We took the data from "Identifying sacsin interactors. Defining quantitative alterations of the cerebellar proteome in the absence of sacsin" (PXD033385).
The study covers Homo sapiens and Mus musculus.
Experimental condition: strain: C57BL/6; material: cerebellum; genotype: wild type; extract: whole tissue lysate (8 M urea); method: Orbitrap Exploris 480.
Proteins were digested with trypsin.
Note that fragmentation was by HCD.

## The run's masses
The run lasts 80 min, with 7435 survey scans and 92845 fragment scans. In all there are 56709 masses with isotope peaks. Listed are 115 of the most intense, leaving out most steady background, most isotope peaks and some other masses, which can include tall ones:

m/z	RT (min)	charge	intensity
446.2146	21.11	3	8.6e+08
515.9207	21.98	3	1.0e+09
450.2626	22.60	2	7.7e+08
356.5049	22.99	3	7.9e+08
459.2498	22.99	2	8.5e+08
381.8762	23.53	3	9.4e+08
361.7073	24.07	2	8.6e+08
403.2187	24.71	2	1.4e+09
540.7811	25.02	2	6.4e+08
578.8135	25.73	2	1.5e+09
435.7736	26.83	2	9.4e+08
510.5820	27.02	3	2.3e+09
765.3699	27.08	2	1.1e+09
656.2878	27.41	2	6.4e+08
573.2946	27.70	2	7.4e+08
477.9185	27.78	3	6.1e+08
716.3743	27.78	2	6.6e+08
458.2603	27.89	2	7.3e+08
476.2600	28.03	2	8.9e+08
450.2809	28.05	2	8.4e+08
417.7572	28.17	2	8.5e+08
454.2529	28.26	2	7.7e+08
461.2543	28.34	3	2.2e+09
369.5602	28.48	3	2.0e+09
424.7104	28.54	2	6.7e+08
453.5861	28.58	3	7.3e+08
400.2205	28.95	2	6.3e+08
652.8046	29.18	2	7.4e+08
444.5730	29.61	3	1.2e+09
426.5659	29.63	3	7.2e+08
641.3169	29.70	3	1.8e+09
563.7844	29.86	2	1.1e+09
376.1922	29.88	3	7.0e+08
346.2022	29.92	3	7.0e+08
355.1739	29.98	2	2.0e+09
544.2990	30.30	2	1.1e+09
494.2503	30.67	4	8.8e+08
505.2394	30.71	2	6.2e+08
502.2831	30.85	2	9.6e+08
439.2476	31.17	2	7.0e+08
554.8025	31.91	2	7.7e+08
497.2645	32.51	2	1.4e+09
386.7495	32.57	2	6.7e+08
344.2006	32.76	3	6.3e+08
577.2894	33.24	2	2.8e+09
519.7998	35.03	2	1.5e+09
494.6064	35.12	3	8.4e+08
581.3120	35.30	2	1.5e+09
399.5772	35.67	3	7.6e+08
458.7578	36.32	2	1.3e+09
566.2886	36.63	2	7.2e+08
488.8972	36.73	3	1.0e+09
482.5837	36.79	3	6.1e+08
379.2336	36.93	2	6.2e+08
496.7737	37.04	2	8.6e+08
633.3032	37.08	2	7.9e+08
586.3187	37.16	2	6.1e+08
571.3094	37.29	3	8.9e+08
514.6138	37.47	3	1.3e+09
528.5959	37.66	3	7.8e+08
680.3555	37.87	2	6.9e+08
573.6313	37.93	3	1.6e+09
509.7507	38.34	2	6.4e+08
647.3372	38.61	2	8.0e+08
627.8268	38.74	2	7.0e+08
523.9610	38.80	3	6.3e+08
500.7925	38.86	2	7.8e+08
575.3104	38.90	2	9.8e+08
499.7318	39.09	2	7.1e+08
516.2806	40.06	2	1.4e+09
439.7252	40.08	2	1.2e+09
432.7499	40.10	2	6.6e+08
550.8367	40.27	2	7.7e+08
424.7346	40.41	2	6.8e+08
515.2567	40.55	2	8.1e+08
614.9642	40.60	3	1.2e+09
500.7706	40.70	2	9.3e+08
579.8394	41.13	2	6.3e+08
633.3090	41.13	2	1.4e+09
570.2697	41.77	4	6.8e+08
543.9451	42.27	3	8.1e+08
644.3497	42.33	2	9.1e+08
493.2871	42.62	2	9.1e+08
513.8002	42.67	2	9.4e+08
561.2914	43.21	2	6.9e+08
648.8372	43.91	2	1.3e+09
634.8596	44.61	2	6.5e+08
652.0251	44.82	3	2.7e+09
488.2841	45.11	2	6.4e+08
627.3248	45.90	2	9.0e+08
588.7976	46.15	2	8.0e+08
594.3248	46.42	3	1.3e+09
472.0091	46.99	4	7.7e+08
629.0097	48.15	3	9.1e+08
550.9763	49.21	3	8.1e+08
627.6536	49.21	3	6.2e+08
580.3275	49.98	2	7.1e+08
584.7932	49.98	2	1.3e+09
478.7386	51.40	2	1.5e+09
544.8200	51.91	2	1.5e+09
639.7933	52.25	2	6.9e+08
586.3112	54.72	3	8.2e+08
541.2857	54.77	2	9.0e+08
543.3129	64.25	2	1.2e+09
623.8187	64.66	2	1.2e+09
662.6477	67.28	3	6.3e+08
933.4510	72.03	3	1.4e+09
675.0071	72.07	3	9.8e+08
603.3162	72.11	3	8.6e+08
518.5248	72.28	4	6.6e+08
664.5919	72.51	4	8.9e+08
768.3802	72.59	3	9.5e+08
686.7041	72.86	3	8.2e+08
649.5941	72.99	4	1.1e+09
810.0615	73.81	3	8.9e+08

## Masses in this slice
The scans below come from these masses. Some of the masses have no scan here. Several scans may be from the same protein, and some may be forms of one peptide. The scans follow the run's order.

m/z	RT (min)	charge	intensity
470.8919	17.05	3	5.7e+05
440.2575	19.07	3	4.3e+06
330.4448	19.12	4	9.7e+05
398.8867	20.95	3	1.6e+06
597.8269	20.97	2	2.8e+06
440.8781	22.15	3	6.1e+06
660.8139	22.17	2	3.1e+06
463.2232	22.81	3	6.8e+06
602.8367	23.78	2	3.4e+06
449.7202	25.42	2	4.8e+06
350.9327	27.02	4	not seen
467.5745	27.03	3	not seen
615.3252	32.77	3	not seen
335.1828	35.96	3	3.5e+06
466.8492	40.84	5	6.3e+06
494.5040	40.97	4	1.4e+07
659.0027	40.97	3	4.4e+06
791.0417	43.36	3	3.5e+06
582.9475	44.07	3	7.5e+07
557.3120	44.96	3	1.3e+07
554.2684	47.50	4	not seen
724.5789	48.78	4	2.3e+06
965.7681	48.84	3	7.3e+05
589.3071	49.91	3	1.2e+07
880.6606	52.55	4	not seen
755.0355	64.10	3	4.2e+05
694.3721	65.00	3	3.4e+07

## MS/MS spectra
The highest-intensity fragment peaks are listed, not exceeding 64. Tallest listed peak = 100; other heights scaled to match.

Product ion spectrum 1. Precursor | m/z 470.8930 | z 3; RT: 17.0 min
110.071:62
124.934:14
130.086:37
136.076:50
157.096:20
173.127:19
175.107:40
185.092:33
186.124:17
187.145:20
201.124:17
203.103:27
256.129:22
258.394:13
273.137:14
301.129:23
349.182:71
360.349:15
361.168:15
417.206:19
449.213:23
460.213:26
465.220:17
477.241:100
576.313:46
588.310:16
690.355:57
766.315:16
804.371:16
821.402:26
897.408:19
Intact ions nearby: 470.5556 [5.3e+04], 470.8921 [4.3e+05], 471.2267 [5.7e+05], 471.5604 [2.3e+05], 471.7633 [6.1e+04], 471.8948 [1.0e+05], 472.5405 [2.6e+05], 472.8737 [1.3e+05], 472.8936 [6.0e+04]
Assignment: TTASTQMNVQSSR
Match confidence: confident, 99%
Protein: Kinesin-like protein KIF21A (Kif21a, Q9QXL2) (or a close relative)
What each peak is: 175.11 = a2 | 185.09 = b2-H2O | 203.10 = b2 | 256.13 = b3-H2O | 349.18 = y3 | 361.17 = b4 | 460.21 = y4-NH3 | 465.22 = precursor-NH3+++ | 477.24 = y4 | 576.31 = y5 | 690.36 = y6 | 804.37 = y7-NH3 | 821.40 = y7

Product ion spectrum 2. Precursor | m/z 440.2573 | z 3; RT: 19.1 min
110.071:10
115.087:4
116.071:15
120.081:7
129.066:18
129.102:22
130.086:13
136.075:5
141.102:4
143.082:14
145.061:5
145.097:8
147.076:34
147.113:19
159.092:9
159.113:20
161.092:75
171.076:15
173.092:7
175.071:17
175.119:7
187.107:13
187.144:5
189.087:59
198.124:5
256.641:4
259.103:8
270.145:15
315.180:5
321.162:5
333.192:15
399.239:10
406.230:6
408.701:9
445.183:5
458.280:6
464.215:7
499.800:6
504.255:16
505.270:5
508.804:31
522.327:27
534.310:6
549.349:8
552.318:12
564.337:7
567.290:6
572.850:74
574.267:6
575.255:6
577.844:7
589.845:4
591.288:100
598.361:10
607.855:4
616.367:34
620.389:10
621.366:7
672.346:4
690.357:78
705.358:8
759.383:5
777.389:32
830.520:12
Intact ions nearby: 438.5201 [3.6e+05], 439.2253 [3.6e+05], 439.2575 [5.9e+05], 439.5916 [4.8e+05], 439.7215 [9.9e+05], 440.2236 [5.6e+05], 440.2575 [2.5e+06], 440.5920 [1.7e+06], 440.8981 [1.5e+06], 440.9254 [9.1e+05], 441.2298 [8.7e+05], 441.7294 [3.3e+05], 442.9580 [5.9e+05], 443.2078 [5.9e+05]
Assignment: SSTGRPIAFVRK
Match confidence: confident, 99%
Protein: SRA stem-loop-interacting RNA-binding protein, mitochondrial (Slirp, Q9D8T7)
What each peak is: 120.08 = imm F | 129.10 = y1-H2O | 130.09 = y1-NH3 | 147.08 = a2 | 147.11 = y1 | 175.07 = b2 | 315.18 = int. TGR | 522.33 = y9++ | 549.35 = y4 | 564.34 = y10-NH3++ | 572.85 = y10++ | 607.86 = y11-NH3++ | 616.37 = y11++ | 620.39 = y5 | 830.52 = y7
Further peaks fit a co-eluting peptide: TSVSGNWK [z=2] - 189.09 = b2 | 333.19 = y2 | 504.26 = y4 | 591.29 = y5 | 690.36 = y6 | 777.39 = y7

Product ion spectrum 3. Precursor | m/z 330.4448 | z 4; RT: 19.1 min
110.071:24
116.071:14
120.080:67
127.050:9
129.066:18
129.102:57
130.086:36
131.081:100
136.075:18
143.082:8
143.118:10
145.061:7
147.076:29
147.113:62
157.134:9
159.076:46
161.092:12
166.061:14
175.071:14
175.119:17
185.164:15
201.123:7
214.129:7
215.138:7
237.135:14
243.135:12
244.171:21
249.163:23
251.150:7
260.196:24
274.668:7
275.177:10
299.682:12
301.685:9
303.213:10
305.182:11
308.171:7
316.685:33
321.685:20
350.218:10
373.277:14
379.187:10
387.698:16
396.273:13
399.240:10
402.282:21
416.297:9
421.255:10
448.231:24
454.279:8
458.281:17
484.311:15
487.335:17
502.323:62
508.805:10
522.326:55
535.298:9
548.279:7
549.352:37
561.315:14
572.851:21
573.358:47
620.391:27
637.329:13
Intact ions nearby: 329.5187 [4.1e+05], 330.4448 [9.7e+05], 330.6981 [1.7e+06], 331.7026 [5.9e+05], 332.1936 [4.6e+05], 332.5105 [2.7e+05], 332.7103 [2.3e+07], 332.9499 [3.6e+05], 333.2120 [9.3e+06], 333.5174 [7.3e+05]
Same neutral mass as scan 2, in a different charge state and at about the same time. Shared peaks include that scan's b2, y1, y4, y5, y9++ and y10++.
Assignment: SSTGRPIAFVRK
Match confidence: confident, 99%
Protein: SRA stem-loop-interacting RNA-binding protein, mitochondrial (Slirp, Q9D8T7)
What each peak is: 120.08 = imm F | 129.10 = y1-H2O | 130.09 = y1-NH3 | 147.08 = a2 | 147.11 = y1 | 175.07 = b2 | 275.18 = y4++ | 303.21 = y2 | 402.28 = y3 | 522.33 = y9++ | 549.35 = y4 | 572.85 = y10++ | 620.39 = y5

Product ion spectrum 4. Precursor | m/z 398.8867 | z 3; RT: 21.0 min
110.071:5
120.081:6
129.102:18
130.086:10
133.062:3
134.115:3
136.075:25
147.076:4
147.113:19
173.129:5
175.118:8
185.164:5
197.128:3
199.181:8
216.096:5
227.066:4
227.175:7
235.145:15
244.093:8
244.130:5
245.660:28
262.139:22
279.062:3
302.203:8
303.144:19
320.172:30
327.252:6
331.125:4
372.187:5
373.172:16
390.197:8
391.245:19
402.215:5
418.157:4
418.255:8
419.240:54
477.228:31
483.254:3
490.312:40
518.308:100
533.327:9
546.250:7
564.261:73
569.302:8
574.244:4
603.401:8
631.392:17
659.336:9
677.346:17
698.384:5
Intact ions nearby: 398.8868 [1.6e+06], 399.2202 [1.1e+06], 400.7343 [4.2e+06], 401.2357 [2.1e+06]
Assignment: YRVVLSSQDK
Match confidence: confident, 99%
Protein: BOS complex subunit NOMO1 (Nomo1, Q6GQT9)
What each peak is: 129.10 = y1-H2O | 130.09 = y1-NH3 | 136.08 = imm Y | 147.11 = y1 | 216.10 = int. SQ | 244.09 = int. QD | 244.13 = y2-H2O | 262.14 = y2 | 303.14 = b2-NH3 | 320.17 = b2 | 331.13 = int. SQD | 372.19 = y3-H2O | 373.17 = y3-NH3 | 390.20 = y3 | 391.25 = a3 | 402.22 = b3-NH3 | 418.16 = int. SSQD | 419.24 = b3 | 477.23 = y4 | 490.31 = a4 | 518.31 = b4 | 546.25 = y5-H2O | 564.26 = y5 | 603.40 = a5 | 631.39 = b5 | 659.34 = y6-H2O | 677.35 = y6

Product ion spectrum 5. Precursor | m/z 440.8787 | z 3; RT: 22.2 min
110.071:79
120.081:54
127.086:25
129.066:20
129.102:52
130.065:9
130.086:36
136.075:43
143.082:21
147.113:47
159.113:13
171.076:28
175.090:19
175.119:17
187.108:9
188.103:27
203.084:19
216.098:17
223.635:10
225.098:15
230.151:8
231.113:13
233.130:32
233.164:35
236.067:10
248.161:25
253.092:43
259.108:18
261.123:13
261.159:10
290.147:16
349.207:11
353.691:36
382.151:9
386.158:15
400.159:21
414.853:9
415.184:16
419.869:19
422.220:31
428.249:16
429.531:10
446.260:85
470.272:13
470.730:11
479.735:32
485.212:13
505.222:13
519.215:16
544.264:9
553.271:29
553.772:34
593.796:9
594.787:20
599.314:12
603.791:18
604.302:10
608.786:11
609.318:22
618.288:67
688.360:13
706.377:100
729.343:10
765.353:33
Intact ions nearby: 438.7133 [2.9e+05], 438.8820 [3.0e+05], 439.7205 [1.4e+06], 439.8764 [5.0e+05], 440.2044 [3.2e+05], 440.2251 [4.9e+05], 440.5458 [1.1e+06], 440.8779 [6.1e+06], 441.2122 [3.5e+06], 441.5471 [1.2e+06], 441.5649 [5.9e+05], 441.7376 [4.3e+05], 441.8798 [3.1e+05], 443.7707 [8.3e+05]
Assignment: NTFDHPYPTTK
Match confidence: confident, 99%
Protein: DDB1- and CUL4-associated factor 7 (Dcaf7, P61963)
What each peak is: 110.07 = imm H | 120.08 = imm F | 129.10 = y1-H2O | 130.09 = y1-NH3 | 136.08 = imm Y | 147.11 = y1 | 188.10 = a2 | 216.10 = b2 | 223.64 = y4++ | 225.10 = int. DH-CO | 230.15 = y2-H2O | 233.13 = int. PY-CO | 248.16 = y2 | 253.09 = int. DH | 261.12 = int. PY | 349.21 = y3 | 353.69 = y6++ | 400.16 = int. FDH | 422.22 = y7++ | 428.25 = y4-H2O | 446.26 = y4 | 470.73 = y8-H2O++ | 479.74 = y8++ | 544.26 = y9-H2O++ | 553.27 = y9++ | 553.77 = y9++ isotope | 594.79 = y10-H2O++ | 603.79 = y10++ | 609.32 = y5 | 688.36 = y6-H2O | 706.38 = y6

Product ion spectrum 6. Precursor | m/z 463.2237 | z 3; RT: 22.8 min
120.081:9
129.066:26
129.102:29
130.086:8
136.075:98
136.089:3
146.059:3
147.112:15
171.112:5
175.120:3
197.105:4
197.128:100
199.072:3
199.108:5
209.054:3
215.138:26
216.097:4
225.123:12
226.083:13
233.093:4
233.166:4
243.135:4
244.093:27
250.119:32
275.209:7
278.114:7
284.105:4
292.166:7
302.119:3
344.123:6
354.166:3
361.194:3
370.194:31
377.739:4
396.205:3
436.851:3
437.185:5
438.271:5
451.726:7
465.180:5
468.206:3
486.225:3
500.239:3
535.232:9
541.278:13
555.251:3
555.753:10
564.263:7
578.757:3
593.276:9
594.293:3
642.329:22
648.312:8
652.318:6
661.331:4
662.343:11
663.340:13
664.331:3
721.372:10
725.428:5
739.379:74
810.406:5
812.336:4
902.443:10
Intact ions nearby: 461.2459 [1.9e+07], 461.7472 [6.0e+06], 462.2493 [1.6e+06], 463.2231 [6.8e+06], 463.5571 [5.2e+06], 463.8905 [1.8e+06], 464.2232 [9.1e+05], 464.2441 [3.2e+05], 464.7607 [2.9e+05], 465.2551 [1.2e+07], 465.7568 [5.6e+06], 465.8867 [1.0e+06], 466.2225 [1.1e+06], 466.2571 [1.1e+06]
Assignment: EIENYPTCYKK
Match confidence: confident, 99%
Protein: Gamma-soluble NSF attachment protein (Napg, Q9CWZ7)
What each peak is: 129.10 = y1-H2O | 130.09 = y1-NH3 | 136.08 = imm Y | 147.11 = y1 | 171.11 = int. PT-CO | 199.11 = int. PT | 215.14 = a2 | 216.10 = int. EN-CO | 225.12 = b2-H2O | 226.08 = int. EN-H2O | 243.14 = b2 | 244.09 = int. EN | 250.12 = int. NY-CO | 275.21 = y2 | 278.11 = int. NY | 284.11 = int. PTC-H2O | 292.17 = int. YK | 302.12 = int. PTC | 354.17 = b3-H2O | 370.19 = y6++ | 438.27 = y3 | 451.73 = y7++ | 465.18 = int. YPTC | 468.21 = b4-H2O | 486.23 = b4 | 500.24 = y8-NH3++ | 541.28 = y4 | 564.26 = y9-H2O++ | 593.28 = int. PTCYK | 642.33 = y5 | 721.37 = y6-H2O | 739.38 = y6 | 902.44 = y7

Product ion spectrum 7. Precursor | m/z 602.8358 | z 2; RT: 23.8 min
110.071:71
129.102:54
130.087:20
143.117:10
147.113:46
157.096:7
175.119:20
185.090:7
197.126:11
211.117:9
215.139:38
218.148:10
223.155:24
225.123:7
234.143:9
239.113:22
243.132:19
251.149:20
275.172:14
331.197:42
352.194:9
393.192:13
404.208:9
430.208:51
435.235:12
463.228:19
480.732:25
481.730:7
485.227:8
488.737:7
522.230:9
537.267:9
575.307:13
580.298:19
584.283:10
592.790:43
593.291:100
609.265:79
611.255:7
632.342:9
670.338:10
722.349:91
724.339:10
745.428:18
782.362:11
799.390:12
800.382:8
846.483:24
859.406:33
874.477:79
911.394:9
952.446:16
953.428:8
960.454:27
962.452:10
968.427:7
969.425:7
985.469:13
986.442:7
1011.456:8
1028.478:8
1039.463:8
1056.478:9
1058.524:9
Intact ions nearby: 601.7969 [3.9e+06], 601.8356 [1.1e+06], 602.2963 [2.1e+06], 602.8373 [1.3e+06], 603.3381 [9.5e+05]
Assignment: YRAQLLEPSK
Match confidence: confident, 99%
Protein: Developmentally-regulated GTP-binding protein 2 (Drg2, Q9QXB9)
What each peak is: 129.10 = y1-H2O | 130.09 = y1-NH3 | 147.11 = y1 | 234.14 = y2 | 331.20 = y3 | 632.34 = b5 | 745.43 = b6 | 846.48 = a7 | 874.48 = b7
Further peaks fit a co-eluting peptide: ELTHLSEMSR [z=2] - 175.12 = y1 | 243.13 = b2 | 393.19 = y3 | 522.23 = y4 | 609.27 = y5 | 722.35 = y6 | 859.41 = y7 | 960.45 = y8

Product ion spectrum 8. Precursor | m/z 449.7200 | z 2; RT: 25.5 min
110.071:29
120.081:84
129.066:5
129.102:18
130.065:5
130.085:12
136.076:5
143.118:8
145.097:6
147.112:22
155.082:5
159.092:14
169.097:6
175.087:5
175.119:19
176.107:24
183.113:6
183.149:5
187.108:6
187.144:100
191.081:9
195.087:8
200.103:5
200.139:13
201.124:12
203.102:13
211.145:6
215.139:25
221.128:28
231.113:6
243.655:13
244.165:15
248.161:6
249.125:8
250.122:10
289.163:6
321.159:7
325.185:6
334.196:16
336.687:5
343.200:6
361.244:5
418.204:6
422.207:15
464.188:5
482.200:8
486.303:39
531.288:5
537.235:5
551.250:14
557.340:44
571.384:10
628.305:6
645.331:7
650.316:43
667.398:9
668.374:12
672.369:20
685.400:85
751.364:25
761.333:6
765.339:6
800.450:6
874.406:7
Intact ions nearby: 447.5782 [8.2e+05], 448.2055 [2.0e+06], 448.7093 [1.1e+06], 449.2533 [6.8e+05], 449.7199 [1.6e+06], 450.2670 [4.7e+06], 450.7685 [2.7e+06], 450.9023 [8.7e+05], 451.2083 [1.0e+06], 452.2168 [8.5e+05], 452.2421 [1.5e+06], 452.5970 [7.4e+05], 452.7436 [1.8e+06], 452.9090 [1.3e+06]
Assignment: FTVETACK
Match confidence: confident, 99%
Protein: DNA topoisomerase 2-beta (Top2b, Q64511)
What each peak is: 120.08 = imm F | 129.10 = y1-H2O | 130.09 = y1-NH3 | 147.11 = y1 | 221.13 = a2 | 231.11 = b2-H2O | 249.13 = b2 | 250.12 = y2 | 321.16 = y3 | 422.21 = y4 | 551.25 = y5 | 650.32 = y6 | 751.36 = y7

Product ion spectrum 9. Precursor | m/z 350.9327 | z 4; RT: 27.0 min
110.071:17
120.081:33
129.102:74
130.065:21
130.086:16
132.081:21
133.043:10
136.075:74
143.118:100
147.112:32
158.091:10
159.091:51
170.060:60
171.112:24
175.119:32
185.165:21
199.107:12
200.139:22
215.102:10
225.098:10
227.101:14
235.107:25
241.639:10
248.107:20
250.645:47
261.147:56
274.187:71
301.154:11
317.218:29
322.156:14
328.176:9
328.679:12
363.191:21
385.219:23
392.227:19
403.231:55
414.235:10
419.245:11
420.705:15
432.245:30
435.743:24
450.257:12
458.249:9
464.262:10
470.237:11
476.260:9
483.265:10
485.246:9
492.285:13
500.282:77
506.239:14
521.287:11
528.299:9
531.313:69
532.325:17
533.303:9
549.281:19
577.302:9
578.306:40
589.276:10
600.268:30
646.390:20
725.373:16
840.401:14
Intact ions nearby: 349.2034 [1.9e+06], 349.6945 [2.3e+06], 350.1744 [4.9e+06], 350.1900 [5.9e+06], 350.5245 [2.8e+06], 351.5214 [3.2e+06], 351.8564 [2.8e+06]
Assignment: WC[Carbamidomethyl]ALSHLERTK
Match confidence: fairly confident, 90%
Protein: Serotransferrin (Tf, Q921I1)
What each peak is: 110.07 = imm H | 129.10 = y1-H2O | 130.09 = y1-NH3 | 133.04 = imm C(cam) | 147.11 = y1 | 159.09 = imm W | 392.23 = y6++ | 435.74 = y7++ | 492.29 = y8++ | 533.30 = y4 | 646.39 = y5

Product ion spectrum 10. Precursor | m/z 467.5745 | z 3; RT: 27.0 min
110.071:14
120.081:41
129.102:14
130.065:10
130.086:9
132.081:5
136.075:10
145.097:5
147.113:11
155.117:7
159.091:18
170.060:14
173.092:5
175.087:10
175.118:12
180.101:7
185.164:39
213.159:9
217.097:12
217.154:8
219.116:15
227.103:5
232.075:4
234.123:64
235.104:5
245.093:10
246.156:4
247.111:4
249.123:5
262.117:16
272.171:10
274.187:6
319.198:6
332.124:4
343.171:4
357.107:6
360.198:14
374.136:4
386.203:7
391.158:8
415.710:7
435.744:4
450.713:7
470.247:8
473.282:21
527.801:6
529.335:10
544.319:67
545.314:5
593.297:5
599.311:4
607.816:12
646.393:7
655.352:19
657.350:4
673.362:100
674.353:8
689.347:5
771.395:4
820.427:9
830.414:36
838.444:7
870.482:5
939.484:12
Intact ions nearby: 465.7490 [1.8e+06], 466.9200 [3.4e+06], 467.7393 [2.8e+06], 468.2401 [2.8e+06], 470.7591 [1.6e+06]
Same neutral mass as scan 9, at another charge and at about the same time. Shared peaks include that scan's y1, y5 and y7++.
Assignment: WC[Carbamidomethyl]ALSHLERTK
Match confidence: fairly confident, 90%
Protein: Serotransferrin (Tf, Q921I1)
What each peak is: 110.07 = imm H | 129.10 = y1-H2O | 130.09 = y1-NH3 | 147.11 = y1 | 159.09 = imm W | 435.74 = y7++ | 527.80 = y9++ | 599.31 = y10-NH3++ | 607.82 = y10++ | 646.39 = y5 | 870.48 = y7
Further peaks fit a co-eluting peptide: NFEALNAR [z=2] - 175.12 = y1 | 246.16 = y2 | 262.12 = b2 | 360.20 = y3 | 391.16 = b3 | 473.28 = y4 | 544.32 = y5 | 673.36 = y6 | 820.43 = y7

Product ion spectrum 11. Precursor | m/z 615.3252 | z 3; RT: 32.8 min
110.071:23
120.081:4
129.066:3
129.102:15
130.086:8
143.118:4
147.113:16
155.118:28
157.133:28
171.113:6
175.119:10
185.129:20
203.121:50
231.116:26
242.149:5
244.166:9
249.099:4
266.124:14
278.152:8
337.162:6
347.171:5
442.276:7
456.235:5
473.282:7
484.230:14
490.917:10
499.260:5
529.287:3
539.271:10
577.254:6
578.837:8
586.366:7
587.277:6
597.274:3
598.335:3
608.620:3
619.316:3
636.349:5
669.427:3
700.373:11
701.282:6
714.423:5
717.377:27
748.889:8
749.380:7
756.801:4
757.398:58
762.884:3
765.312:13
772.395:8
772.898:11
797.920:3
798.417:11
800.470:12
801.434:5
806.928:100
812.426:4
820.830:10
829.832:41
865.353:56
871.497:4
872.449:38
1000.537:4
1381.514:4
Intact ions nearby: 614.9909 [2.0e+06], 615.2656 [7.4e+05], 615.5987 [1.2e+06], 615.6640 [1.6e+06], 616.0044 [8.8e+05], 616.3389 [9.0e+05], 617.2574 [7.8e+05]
Assignment: VMVNQDRASQQINALR with an M+1 precursor
Match confidence: confident, 99%
Protein: Kinesin-like protein KIF21A (Kif21a, Q9QXL2)
What each peak is: 157.13 = int. AL-CO | 175.12 = y1 | 185.13 = int. AL | 203.12 = a2 | 231.12 = b2 | 242.15 = int. QI | 473.28 = y4 | 586.37 = y5 | 636.35 = y11++ | 700.37 = y12++ | 714.42 = y6 | 757.40 = y13++ | 797.92 = y14-H2O++ | 798.42 = y14-NH3++ | 806.93 = y14++ | 872.45 = y15++

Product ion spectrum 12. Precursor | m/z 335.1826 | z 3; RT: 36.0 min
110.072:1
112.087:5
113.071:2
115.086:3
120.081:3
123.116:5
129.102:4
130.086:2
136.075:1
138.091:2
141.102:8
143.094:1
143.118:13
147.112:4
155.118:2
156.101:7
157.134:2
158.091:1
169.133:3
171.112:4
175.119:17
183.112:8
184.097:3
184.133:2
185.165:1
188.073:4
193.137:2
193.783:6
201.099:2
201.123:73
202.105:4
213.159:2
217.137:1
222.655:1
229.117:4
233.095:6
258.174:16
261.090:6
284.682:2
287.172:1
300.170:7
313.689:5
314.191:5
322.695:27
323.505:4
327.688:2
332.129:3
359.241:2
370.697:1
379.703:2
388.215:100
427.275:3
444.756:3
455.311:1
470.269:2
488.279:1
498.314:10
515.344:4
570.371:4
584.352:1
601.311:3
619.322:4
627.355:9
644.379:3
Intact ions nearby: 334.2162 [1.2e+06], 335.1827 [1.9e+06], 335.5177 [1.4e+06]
Assignment: DLMEAIRR
Match confidence: confident, 99%
Protein: Migration and invasion enhancer 1 (Mien1, Q9CQ86)
What each peak is: 112.09 = imm R-NH3 | 158.09 = y1-NH3 | 175.12 = y1 | 201.12 = a2 | 222.66 = y3++ | 229.12 = b2 | 233.10 = int. ME-CO | 258.17 = y4++ | 261.09 = int. ME | 313.69 = y5-H2O++ | 314.19 = y2-NH3 | 322.70 = y5++ | 332.13 = int. MEA | 379.70 = y6-NH3++ | 388.22 = y6++ | 427.28 = y3-NH3 | 444.76 = y7++ | 470.27 = int. EAIR | 498.31 = y4-NH3 | 515.34 = y4 | 627.36 = y5-NH3 | 644.38 = y5

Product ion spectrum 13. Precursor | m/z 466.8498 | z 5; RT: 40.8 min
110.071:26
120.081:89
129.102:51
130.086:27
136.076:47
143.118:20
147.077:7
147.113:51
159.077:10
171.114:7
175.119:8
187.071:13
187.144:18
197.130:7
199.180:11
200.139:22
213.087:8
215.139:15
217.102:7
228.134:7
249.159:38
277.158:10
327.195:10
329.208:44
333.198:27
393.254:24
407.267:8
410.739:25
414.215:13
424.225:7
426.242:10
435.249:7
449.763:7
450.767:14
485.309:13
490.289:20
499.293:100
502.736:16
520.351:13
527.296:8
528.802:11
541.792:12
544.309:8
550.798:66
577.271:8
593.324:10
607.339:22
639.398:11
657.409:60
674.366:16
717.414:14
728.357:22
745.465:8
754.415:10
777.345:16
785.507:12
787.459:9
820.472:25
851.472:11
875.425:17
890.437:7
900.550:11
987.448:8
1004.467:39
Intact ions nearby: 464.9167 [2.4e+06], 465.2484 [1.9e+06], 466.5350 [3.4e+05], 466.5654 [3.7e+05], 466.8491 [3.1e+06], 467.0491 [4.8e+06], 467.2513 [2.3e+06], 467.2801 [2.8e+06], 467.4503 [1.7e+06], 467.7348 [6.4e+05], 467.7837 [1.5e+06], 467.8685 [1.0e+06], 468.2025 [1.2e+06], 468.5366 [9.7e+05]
Assignment: NLKQEDFELLCPDGTRKPVK
Match confidence: confident, 99%
Protein: Serotransferrin (Tf, Q921I1)
What each peak is: 120.08 = imm F | 129.10 = y1-H2O | 130.09 = y1-NH3 | 147.11 = y1 | 159.08 = int. GT | 197.13 = int. PV | 200.14 = a2 | 213.09 = int. PD | 217.10 = int. LC | 228.13 = b2 | 333.20 = y9+++ | 393.25 = y7++ | 450.77 = y8++ | 490.29 = y9-H2O++ | 499.29 = y9++ | 502.74 = b8++ | 541.79 = y10-H2O++ | 550.80 = y10++ | 607.34 = y11++ | 728.36 = b6 | 875.43 = b7 | 987.45 = b8-NH3 | 1004.47 = b8

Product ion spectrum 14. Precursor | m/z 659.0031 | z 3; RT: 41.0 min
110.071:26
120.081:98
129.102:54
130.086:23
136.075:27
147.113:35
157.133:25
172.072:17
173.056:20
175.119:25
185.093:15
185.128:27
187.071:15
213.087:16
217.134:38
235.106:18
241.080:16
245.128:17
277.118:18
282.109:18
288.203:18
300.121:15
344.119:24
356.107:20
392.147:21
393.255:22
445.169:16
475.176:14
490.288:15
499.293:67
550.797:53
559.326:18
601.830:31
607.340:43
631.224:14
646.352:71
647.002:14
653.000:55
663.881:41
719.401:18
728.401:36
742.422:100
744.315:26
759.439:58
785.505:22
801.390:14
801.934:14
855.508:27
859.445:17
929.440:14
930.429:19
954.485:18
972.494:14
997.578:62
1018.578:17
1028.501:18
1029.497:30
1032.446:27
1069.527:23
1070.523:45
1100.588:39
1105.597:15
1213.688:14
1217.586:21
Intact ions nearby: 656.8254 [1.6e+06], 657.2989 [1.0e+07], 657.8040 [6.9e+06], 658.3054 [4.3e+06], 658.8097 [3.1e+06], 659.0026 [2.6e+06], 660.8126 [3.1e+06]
Compared with scan 13, the neutral mass is about 355.23 Da lighter. The peaks in common include scan 13's y1, y7++, y9++, y10++ and y11++.
Assignment: QEDFELLCPDGTRKPVK
Match confidence: confident, 99%
Protein: Serotransferrin (Tf, Q921I1)
What each peak is: 120.08 = imm F | 129.10 = y1-H2O | 130.09 = y1-NH3 | 147.11 = y1 | 173.06 = int. DG | 185.09 = int. PD-CO | 213.09 = int. PD | 241.08 = b2-NH3 | 277.12 = int. FE | 356.11 = b3-NH3 | 392.15 = int. EDF | 393.26 = y7++ | 490.29 = y9-H2O++ | 499.29 = y9++ | 550.80 = y10++ | 607.34 = y11++ | 653.00 = precursor-H2O+++ | 663.88 = y12++ | 719.40 = y13-H2O++ | 728.40 = y13++ | 744.32 = b6-H2O | 785.51 = y7 | 801.93 = y14++ | 859.45 = y15++ | 997.58 = y9 | 1100.59 = y10

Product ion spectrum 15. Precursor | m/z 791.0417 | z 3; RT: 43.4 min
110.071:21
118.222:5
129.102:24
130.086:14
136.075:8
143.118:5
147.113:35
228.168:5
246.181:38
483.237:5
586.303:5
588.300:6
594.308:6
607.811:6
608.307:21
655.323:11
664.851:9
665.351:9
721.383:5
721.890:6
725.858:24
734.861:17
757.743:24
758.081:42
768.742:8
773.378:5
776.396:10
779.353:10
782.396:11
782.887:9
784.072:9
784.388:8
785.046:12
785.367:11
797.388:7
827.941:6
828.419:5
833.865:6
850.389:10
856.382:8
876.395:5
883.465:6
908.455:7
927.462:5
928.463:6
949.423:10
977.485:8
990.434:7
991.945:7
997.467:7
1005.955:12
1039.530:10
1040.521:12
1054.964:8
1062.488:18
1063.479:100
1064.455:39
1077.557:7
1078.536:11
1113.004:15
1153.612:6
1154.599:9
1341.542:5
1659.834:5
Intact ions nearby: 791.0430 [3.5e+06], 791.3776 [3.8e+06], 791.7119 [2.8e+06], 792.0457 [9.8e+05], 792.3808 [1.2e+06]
Assignment: RYIC[Carbamidomethyl]GEAPDYDRSQWLDVK
Match confidence: fairly confident, 90%
Protein: Glutathione S-transferase Mu 5 (Gstm5, P48774)
What each peak is: 129.10 = y1-H2O | 130.09 = y1-NH3 | 136.08 = imm Y | 147.11 = y1 | 246.18 = y2 | 655.32 = y10++ | 779.35 = b6 | 785.05 = precursor-H2O+++ | 785.37 = precursor-NH3+++ | 850.39 = b7 | 856.38 = b14++ | 949.42 = b15++ | 997.47 = b16-NH3++ | 1005.96 = b16++ | 1054.96 = b17-NH3++ | 1062.49 = b9 | 1063.48 = b17++ | 1113.00 = b18++

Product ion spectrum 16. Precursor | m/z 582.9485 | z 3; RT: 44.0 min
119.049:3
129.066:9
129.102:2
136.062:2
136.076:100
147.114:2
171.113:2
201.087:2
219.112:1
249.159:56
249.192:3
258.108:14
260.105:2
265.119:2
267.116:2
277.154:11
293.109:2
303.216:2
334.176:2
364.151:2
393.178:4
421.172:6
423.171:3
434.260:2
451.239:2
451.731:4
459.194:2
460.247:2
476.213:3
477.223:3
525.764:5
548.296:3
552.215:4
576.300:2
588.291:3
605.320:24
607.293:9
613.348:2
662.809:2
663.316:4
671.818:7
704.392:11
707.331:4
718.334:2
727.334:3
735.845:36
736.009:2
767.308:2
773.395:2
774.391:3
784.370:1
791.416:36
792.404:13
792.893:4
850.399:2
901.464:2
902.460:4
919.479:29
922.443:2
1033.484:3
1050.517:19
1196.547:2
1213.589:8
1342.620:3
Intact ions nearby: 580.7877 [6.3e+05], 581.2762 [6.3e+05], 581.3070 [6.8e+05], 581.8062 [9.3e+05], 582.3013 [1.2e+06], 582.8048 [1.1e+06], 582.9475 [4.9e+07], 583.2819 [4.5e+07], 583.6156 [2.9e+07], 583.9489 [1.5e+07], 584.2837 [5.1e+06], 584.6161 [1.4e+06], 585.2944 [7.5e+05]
Assignment: YLGAEYMQSVGNMRK
Match confidence: confident, 99%
Protein: Serotransferrin (Tf, Q921I1)
What each peak is: 129.07 = int. GA | 129.10 = y1-H2O | 136.08 = imm Y | 147.11 = y1 | 171.11 = int. LG | 201.09 = int. AE | 249.16 = a2 | 258.11 = int. GAE | 260.11 = int. MQ | 277.15 = b2 | 303.22 = y2 | 334.18 = b3 | 364.15 = int. AEY | 421.17 = int. GAEY | 423.17 = int. YMQ | 434.26 = y3 | 451.24 = y8-H2O++ | 451.73 = y8-NH3++ | 460.25 = y8++ | 525.76 = y9++ | 548.30 = y4 | 552.22 = int. EYMQ | 588.29 = y5-NH3 | 605.32 = y5 | 607.29 = y10++ | 662.81 = y11-H2O++ | 671.82 = y11++ | 704.39 = y6 | 707.33 = y12++ | 727.33 = y13-NH3++ | 735.85 = y13++ | 773.40 = y7-H2O | 774.39 = y7-NH3 | 791.42 = y7 | 901.46 = y8-H2O | 902.46 = y8-NH3 | 919.48 = y8 | 1033.48 = y9-NH3 | 1050.52 = y9 | 1196.55 = y10-NH3 | 1213.59 = y10 | 1342.62 = y11

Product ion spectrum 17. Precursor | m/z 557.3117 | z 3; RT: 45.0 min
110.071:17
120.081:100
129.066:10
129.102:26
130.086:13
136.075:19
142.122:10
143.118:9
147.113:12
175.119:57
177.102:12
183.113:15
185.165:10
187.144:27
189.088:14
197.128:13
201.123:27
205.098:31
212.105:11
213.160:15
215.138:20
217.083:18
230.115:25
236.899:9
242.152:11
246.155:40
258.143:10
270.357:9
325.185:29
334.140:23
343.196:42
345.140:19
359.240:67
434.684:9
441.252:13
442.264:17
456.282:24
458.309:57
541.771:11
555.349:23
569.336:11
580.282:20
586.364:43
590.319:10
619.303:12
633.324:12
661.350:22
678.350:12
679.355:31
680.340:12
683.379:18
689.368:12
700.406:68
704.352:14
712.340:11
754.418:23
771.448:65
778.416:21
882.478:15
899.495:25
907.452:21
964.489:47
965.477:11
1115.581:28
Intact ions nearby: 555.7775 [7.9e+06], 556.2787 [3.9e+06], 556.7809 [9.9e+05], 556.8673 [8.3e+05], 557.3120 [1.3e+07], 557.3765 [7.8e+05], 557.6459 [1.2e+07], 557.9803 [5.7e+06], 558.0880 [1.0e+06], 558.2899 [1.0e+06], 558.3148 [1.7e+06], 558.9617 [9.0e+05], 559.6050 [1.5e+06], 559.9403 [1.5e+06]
Assignment: ITQLVSEQANQVLAR
Match confidence: confident, 99%
Protein: Kinesin-like protein KIF21A (Kif21a, Q9QXL2)
What each peak is: 175.12 = y1 | 185.17 = int. LV-CO | 187.14 = a2 | 189.09 = int. SE-CO | 197.13 = b2-H2O | 213.16 = int. LV | 215.14 = b2 | 217.08 = int. SE | 230.12 = int. TQ | 242.15 = int. QL | 246.16 = y2 | 325.19 = b3-H2O | 343.20 = b3 | 345.14 = int. SEQ | 359.24 = y3 | 442.26 = int. TQLV | 456.28 = b4 | 458.31 = y4 | 555.35 = b5 | 569.34 = y5-NH3 | 586.36 = y5 | 683.38 = y6-NH3 | 700.41 = y6 | 754.42 = y7-NH3 | 771.45 = y7 | 882.48 = y8-NH3 | 1115.58 = y10

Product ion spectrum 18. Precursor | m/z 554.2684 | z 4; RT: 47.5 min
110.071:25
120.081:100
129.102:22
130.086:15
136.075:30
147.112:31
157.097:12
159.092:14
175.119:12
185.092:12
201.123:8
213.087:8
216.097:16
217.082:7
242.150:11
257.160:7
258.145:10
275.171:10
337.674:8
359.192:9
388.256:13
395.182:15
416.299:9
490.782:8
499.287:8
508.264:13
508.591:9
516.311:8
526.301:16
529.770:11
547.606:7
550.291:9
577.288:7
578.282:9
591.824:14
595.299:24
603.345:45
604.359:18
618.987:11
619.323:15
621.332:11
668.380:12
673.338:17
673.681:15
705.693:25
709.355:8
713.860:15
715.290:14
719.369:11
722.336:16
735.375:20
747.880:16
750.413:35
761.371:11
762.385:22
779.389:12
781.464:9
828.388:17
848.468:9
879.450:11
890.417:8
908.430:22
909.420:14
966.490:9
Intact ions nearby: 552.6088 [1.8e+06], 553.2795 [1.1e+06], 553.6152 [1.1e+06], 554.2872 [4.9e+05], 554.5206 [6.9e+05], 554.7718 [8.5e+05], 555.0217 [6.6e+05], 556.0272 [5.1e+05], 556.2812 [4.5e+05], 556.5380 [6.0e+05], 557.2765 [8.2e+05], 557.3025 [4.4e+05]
Assignment: TGPSFNSPDEMAAQLHDLRK
Match confidence: fairly confident, 90%
Protein: RING finger protein 112 (Rnf112, Q96DY5)
What each peak is: 110.07 = imm H | 120.08 = imm F | 129.10 = y1-H2O | 130.09 = y1-NH3 | 147.11 = y1 | 257.16 = y4-H2O++ | 416.30 = y3 | 490.78 = y8++ | 508.59 = y13+++ | 526.30 = y9++ | 591.82 = y10++ | 668.38 = y5 | 713.86 = y12++ | 762.39 = y13++ | 781.46 = y6

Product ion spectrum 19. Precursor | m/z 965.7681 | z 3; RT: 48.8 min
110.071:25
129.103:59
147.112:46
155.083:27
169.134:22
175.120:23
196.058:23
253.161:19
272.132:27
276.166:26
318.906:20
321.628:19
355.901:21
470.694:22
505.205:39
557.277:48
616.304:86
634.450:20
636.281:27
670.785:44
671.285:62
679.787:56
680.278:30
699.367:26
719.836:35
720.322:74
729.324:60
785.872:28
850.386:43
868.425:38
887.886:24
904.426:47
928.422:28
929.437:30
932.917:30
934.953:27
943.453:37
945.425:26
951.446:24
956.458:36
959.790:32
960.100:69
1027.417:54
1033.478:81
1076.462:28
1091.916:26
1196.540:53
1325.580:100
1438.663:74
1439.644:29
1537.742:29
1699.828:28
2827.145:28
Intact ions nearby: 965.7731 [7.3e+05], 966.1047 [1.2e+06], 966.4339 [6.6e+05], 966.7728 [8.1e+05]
Assignment: RDHC[Carbamidomethyl]QWGSPFSVIEYEC[Carbamidomethyl]KPNETR
Match confidence: confident, 99%
Protein: CB1 cannabinoid receptor-interacting protein 1 (Cnrip1, Q5M8N0)
What each peak is: 110.07 = imm H | 175.12 = y1 | 272.13 = b2 | 276.17 = y2 | 470.69 = b7++ | 505.21 = b8-H2O++ | 616.30 = y5 | 636.28 = b10++ | 670.79 = b11-H2O++ | 671.29 = b11-NH3++ | 679.79 = b11++ | 719.84 = y11++ | 720.32 = b12-H2O++ | 729.32 = b12++ | 785.87 = b13++ | 850.39 = b14++ | 904.43 = y7 | 934.95 = y15++ | 960.10 = precursor-NH3+++ | 1027.42 = b8 | 1033.48 = y8 | 1076.46 = b17++ | 1196.54 = y9 | 1325.58 = y10 | 1438.66 = y11 | 1439.64 = b12-H2O | 1537.74 = y12

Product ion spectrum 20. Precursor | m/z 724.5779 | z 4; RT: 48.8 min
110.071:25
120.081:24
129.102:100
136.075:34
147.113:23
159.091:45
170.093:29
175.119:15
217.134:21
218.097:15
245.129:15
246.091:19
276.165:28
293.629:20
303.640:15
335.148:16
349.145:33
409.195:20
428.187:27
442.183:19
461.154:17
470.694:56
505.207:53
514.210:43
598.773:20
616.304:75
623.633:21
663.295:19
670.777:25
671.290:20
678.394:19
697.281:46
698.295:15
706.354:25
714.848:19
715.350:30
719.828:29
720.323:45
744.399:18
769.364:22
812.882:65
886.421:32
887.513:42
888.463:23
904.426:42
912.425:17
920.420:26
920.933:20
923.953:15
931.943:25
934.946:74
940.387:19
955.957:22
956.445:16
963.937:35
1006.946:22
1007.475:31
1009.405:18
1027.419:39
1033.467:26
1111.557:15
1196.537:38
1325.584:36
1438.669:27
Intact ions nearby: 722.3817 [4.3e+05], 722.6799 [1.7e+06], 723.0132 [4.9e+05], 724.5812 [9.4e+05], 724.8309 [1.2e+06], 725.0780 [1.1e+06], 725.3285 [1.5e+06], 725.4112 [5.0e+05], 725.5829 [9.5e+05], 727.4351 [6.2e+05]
Same neutral mass as scan 19, at another charge and at about the same time. The peaks in common include that scan's y5, y7, y8, y9, y10, y11, y11++ and y15++.
Assignment: RDHC[Carbamidomethyl]QWGSPFSVIEYEC[Carbamidomethyl]KPNETR
Match confidence: confident, 99%
Protein: CB1 cannabinoid receptor-interacting protein 1 (Cnrip1, Q5M8N0)
What each peak is: 110.07 = imm H | 120.08 = imm F | 136.08 = imm Y | 159.09 = imm W | 175.12 = y1 | 217.13 = int. PF-CO | 245.13 = int. PF | 276.17 = y2 | 349.15 = b5++ | 409.20 = b3 | 442.18 = b6++ | 470.69 = b7++ | 505.21 = b8-H2O++ | 514.21 = b8++ | 598.77 = y9++ | 616.30 = y5 | 623.63 = y15+++ | 663.30 = y10++ | 670.78 = b11-H2O++ | 697.28 = b5 | 719.83 = y11++ | 720.32 = precursor-NH3++++ | 744.40 = y6 | 769.36 = y12++ | 812.88 = y13++ | 886.42 = y14++ | 904.43 = y7 | 934.95 = y15++ | 940.39 = b7 | 1009.41 = b8-H2O | 1027.42 = b8 | 1033.47 = y8 | 1196.54 = y9 | 1325.58 = y10 | 1438.67 = y11

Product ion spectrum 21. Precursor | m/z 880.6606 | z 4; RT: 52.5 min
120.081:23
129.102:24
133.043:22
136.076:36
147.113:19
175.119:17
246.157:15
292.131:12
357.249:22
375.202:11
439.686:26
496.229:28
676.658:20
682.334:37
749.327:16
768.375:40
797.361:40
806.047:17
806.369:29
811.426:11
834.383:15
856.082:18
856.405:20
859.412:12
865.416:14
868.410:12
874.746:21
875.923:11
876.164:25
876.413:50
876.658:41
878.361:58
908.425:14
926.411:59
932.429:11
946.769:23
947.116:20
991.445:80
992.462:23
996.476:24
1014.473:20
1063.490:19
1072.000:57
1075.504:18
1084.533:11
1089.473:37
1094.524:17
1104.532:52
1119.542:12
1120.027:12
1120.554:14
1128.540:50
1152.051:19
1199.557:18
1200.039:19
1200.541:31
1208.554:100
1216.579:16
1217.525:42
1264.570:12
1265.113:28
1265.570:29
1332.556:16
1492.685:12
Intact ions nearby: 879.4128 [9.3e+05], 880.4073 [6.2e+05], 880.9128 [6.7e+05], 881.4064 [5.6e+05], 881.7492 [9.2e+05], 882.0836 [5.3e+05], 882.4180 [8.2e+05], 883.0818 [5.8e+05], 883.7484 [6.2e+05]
Assignment: ADRDQYELLC[Carbamidomethyl]LDNTRKPVDQYEDC[Carbamidomethyl]YLAR
Match confidence: confident, 99%
Protein: Serotransferrin (Tf, Q921I1)
What each peak is: 133.04 = imm C(cam) | 136.08 = imm Y | 175.12 = y1 | 246.16 = y2 | 292.13 = int. QY | 439.69 = b7++ | 496.23 = b8++ | 676.66 = y16+++ | 682.33 = y5 | 749.33 = b6 | 768.38 = b19+++ | 797.36 = y6 | 806.05 = y19+++ | 865.42 = b21+++ | 876.16 = precursor-H2O++++ | 876.41 = precursor-NH3++++ | 876.66 = precursor-NH3++++ isotope | 878.36 = b7 | 908.43 = b22+++ | 926.41 = y7 | 932.43 = b15++ | 946.77 = b23+++ | 991.45 = b8 | 996.48 = b16++ | 1014.47 = y16++ | 1063.49 = y17-NH3++ | 1072.00 = y17++ | 1089.47 = y8 | 1094.52 = b18++ | 1104.53 = b9 | 1119.54 = y18-H2O++ | 1120.03 = y18-NH3++ | 1128.54 = y18++ | 1152.05 = b19++ | 1199.56 = y19-H2O++ | 1200.04 = y19-NH3++ | 1200.54 = y19-NH3++ isotope | 1208.55 = y19++ | 1217.53 = y9 | 1264.57 = b10 | 1265.11 = y20++ | 1332.56 = y10 | 1492.69 = b12

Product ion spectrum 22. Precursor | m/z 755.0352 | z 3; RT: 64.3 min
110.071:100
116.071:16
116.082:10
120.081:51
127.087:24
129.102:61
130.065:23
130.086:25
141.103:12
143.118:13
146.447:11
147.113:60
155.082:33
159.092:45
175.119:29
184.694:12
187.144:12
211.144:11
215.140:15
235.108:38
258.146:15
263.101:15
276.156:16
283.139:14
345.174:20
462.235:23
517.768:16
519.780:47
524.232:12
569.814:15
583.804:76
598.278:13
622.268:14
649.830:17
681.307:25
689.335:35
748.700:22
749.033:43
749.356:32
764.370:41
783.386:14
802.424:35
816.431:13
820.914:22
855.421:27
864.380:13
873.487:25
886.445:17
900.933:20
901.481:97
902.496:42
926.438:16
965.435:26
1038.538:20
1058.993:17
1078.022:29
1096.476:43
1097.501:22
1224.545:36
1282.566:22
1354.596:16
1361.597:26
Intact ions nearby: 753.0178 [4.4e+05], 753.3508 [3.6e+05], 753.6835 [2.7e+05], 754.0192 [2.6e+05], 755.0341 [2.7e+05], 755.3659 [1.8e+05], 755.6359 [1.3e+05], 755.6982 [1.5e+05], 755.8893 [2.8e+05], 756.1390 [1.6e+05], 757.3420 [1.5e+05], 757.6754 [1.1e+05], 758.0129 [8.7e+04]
Assignment: QRFQQ[Deamidated]LVHQMTELC[Carbamidomethyl]WEK with an M+1 precursor
Match confidence: tentative, 45%
Next best: QRFQ[Deamidated]QLVHQMTELC[Carbamidomethyl]WEK with an M+1 precursor (doubtful, 35%); Q[Deamidated]RFQQLVHQMTELC[Carbamidomethyl]WEK with an M+1 precursor (doubtful, 10%)
Protein: Mitochondrial import inner membrane translocase subunit Tim8 A (Timm8a1, Q9WVA2) (or a close relative)
What each peak is for the first candidate: 110.07 = imm H | 120.08 = imm F | 129.10 = y1-H2O | 130.09 = y1-NH3 | 147.11 = y1 | 159.09 = imm W | 258.15 = y2-H2O | 276.16 = y2 | 345.17 = b5++ | 462.24 = y3 | 519.78 = b8++ | 583.80 = b9++ | 622.27 = y4 | 681.31 = y10++ | 689.34 = b5 | 748.70 = precursor-H2O+++ | 749.03 = precursor-NH3+++ | 764.37 = b12++ | 802.42 = b6 | 820.91 = b13++ | 864.38 = y6 | 900.93 = b14++ | 901.48 = b7 | 965.44 = y7 | 1038.54 = b8 | 1058.99 = y16-NH3++ | 1096.48 = y8 | 1224.55 = y9 | 1361.60 = y10

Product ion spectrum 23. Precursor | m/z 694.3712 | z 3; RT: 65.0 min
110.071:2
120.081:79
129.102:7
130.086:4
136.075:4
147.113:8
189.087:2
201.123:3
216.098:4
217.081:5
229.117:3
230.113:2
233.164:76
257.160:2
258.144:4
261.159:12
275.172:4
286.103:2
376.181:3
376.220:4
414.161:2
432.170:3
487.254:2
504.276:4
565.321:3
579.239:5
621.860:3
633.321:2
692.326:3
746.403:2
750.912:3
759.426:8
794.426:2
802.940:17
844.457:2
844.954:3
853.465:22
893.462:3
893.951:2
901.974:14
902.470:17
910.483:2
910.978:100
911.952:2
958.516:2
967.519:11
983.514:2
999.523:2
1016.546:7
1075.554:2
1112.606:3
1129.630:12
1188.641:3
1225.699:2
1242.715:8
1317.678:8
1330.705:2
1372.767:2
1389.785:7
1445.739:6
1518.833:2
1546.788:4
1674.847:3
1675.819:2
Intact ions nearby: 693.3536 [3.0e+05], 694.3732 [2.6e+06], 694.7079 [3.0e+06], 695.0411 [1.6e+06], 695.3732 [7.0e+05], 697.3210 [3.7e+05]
Assignment: FIDTSQFILNRLEQTQK
Match confidence: confident, 99%
Protein: Mitochondrial import inner membrane translocase subunit Tim8 A (Timm8a1, Q9WVA2) (or a close relative)
What each peak is: 120.08 = imm F | 129.10 = y1-H2O | 130.09 = y1-NH3 | 147.11 = y1 | 189.09 = int. TS | 201.12 = int. ID-CO | 216.10 = int. SQ | 217.08 = int. DT | 229.12 = int. ID | 230.11 = int. QT | 233.16 = a2 | 257.16 = y2-H2O | 258.14 = y2-NH3 | 261.16 = b2 | 275.17 = y2 | 376.18 = b3 | 376.22 = y3 | 432.17 = int. DTSQ | 487.25 = y4-NH3 | 504.28 = y4 | 565.32 = y9++ | 621.86 = y10++ | 633.32 = y5 | 692.33 = b6 | 746.40 = y6 | 750.91 = y12-NH3++ | 759.43 = y12++ | 794.43 = y13-NH3++ | 802.94 = y13++ | 844.95 = y14-NH3++ | 901.97 = y15-H2O++ | 902.47 = y15-NH3++ | 910.98 = y15++ | 958.52 = y16-H2O++ | 967.52 = y16++ | 999.52 = y8-NH3 | 1016.55 = y8 | 1112.61 = y9-NH3 | 1129.63 = y9 | 1225.70 = y10-NH3 | 1242.72 = y10 | 1372.77 = y11-NH3 | 1389.79 = y11

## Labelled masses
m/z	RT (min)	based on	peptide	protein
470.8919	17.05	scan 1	TTASTQMNVQSSR	Kif21a (or a close relative)
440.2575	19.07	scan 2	SSTGRPIAFVRK	Slirp
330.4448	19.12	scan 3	SSTGRPIAFVRK	Slirp
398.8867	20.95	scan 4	YRVVLSSQDK	Nomo1
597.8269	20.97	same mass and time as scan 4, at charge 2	YRVVLSSQDK	Nomo1
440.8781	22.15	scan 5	NTFDHPYPTTK	Dcaf7
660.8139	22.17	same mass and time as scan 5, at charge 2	NTFDHPYPTTK	Dcaf7
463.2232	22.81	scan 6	EIENYPTCYKK	Napg
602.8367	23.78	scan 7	YRAQLLEPSK	Drg2
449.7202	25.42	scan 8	FTVETACK	Top2b
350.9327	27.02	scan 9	WC[Carbamidomethyl]ALSHLERTK	Tf
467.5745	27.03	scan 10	WC[Carbamidomethyl]ALSHLERTK	Tf
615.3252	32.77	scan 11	VMVNQDRASQQINALR with an M+1 precursor	Kif21a
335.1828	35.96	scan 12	DLMEAIRR	Mien1
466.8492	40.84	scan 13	NLKQEDFELLCPDGTRKPVK	Tf
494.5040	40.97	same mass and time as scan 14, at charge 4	QEDFELLCPDGTRKPVK	Tf
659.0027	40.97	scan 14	QEDFELLCPDGTRKPVK	Tf
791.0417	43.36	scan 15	RYIC[Carbamidomethyl]GEAPDYDRSQWLDVK	Gstm5
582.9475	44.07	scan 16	YLGAEYMQSVGNMRK	Tf
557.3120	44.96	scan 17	ITQLVSEQANQVLAR	Kif21a
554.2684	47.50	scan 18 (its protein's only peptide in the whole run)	TGPSFNSPDEMAAQLHDLRK	Rnf112 (rests on one peptide)
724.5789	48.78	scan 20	RDHC[Carbamidomethyl]QWGSPFSVIEYEC[Carbamidomethyl]KPNETR	Cnrip1
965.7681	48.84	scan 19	RDHC[Carbamidomethyl]QWGSPFSVIEYEC[Carbamidomethyl]KPNETR	Cnrip1
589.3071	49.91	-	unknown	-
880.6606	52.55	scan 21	ADRDQYELLC[Carbamidomethyl]LDNTRKPVDQYEDC[Carbamidomethyl]YLAR	Tf
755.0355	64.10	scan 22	QRFQQ[Deamidated]LVHQMTELC[Carbamidomethyl]WEK with an M+1 precursor (uncertain)	Timm8a1 (or a close relative)
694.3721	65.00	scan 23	FIDTSQFILNRLEQTQK	Timm8a1 (or a close relative)

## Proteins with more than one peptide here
- Scans 1, 11 and 17: 3 peptides of Kinesin-like protein KIF21A (Kif21a, Q9QXL2). These scans cover residues 213-225, 375-390 and 453-467 of its 1672 residues. 1 of the peptides could also come from a close relative.
- Scans 9, 10, 13, 14, 16 and 21: 5 peptides of Serotransferrin (Tf, Q921I1). These scans cover residues 237-264, 362-372, 573-592 and 668-682 of its 697 residues.
- Scans 22 and 23: 2 peptides of Mitochondrial import inner membrane translocase subunit Tim8 A (Timm8a1, Q9WVA2). These scans cover residues 30-46 and 70-86 of its 97 residues. Each could also come from a close relative.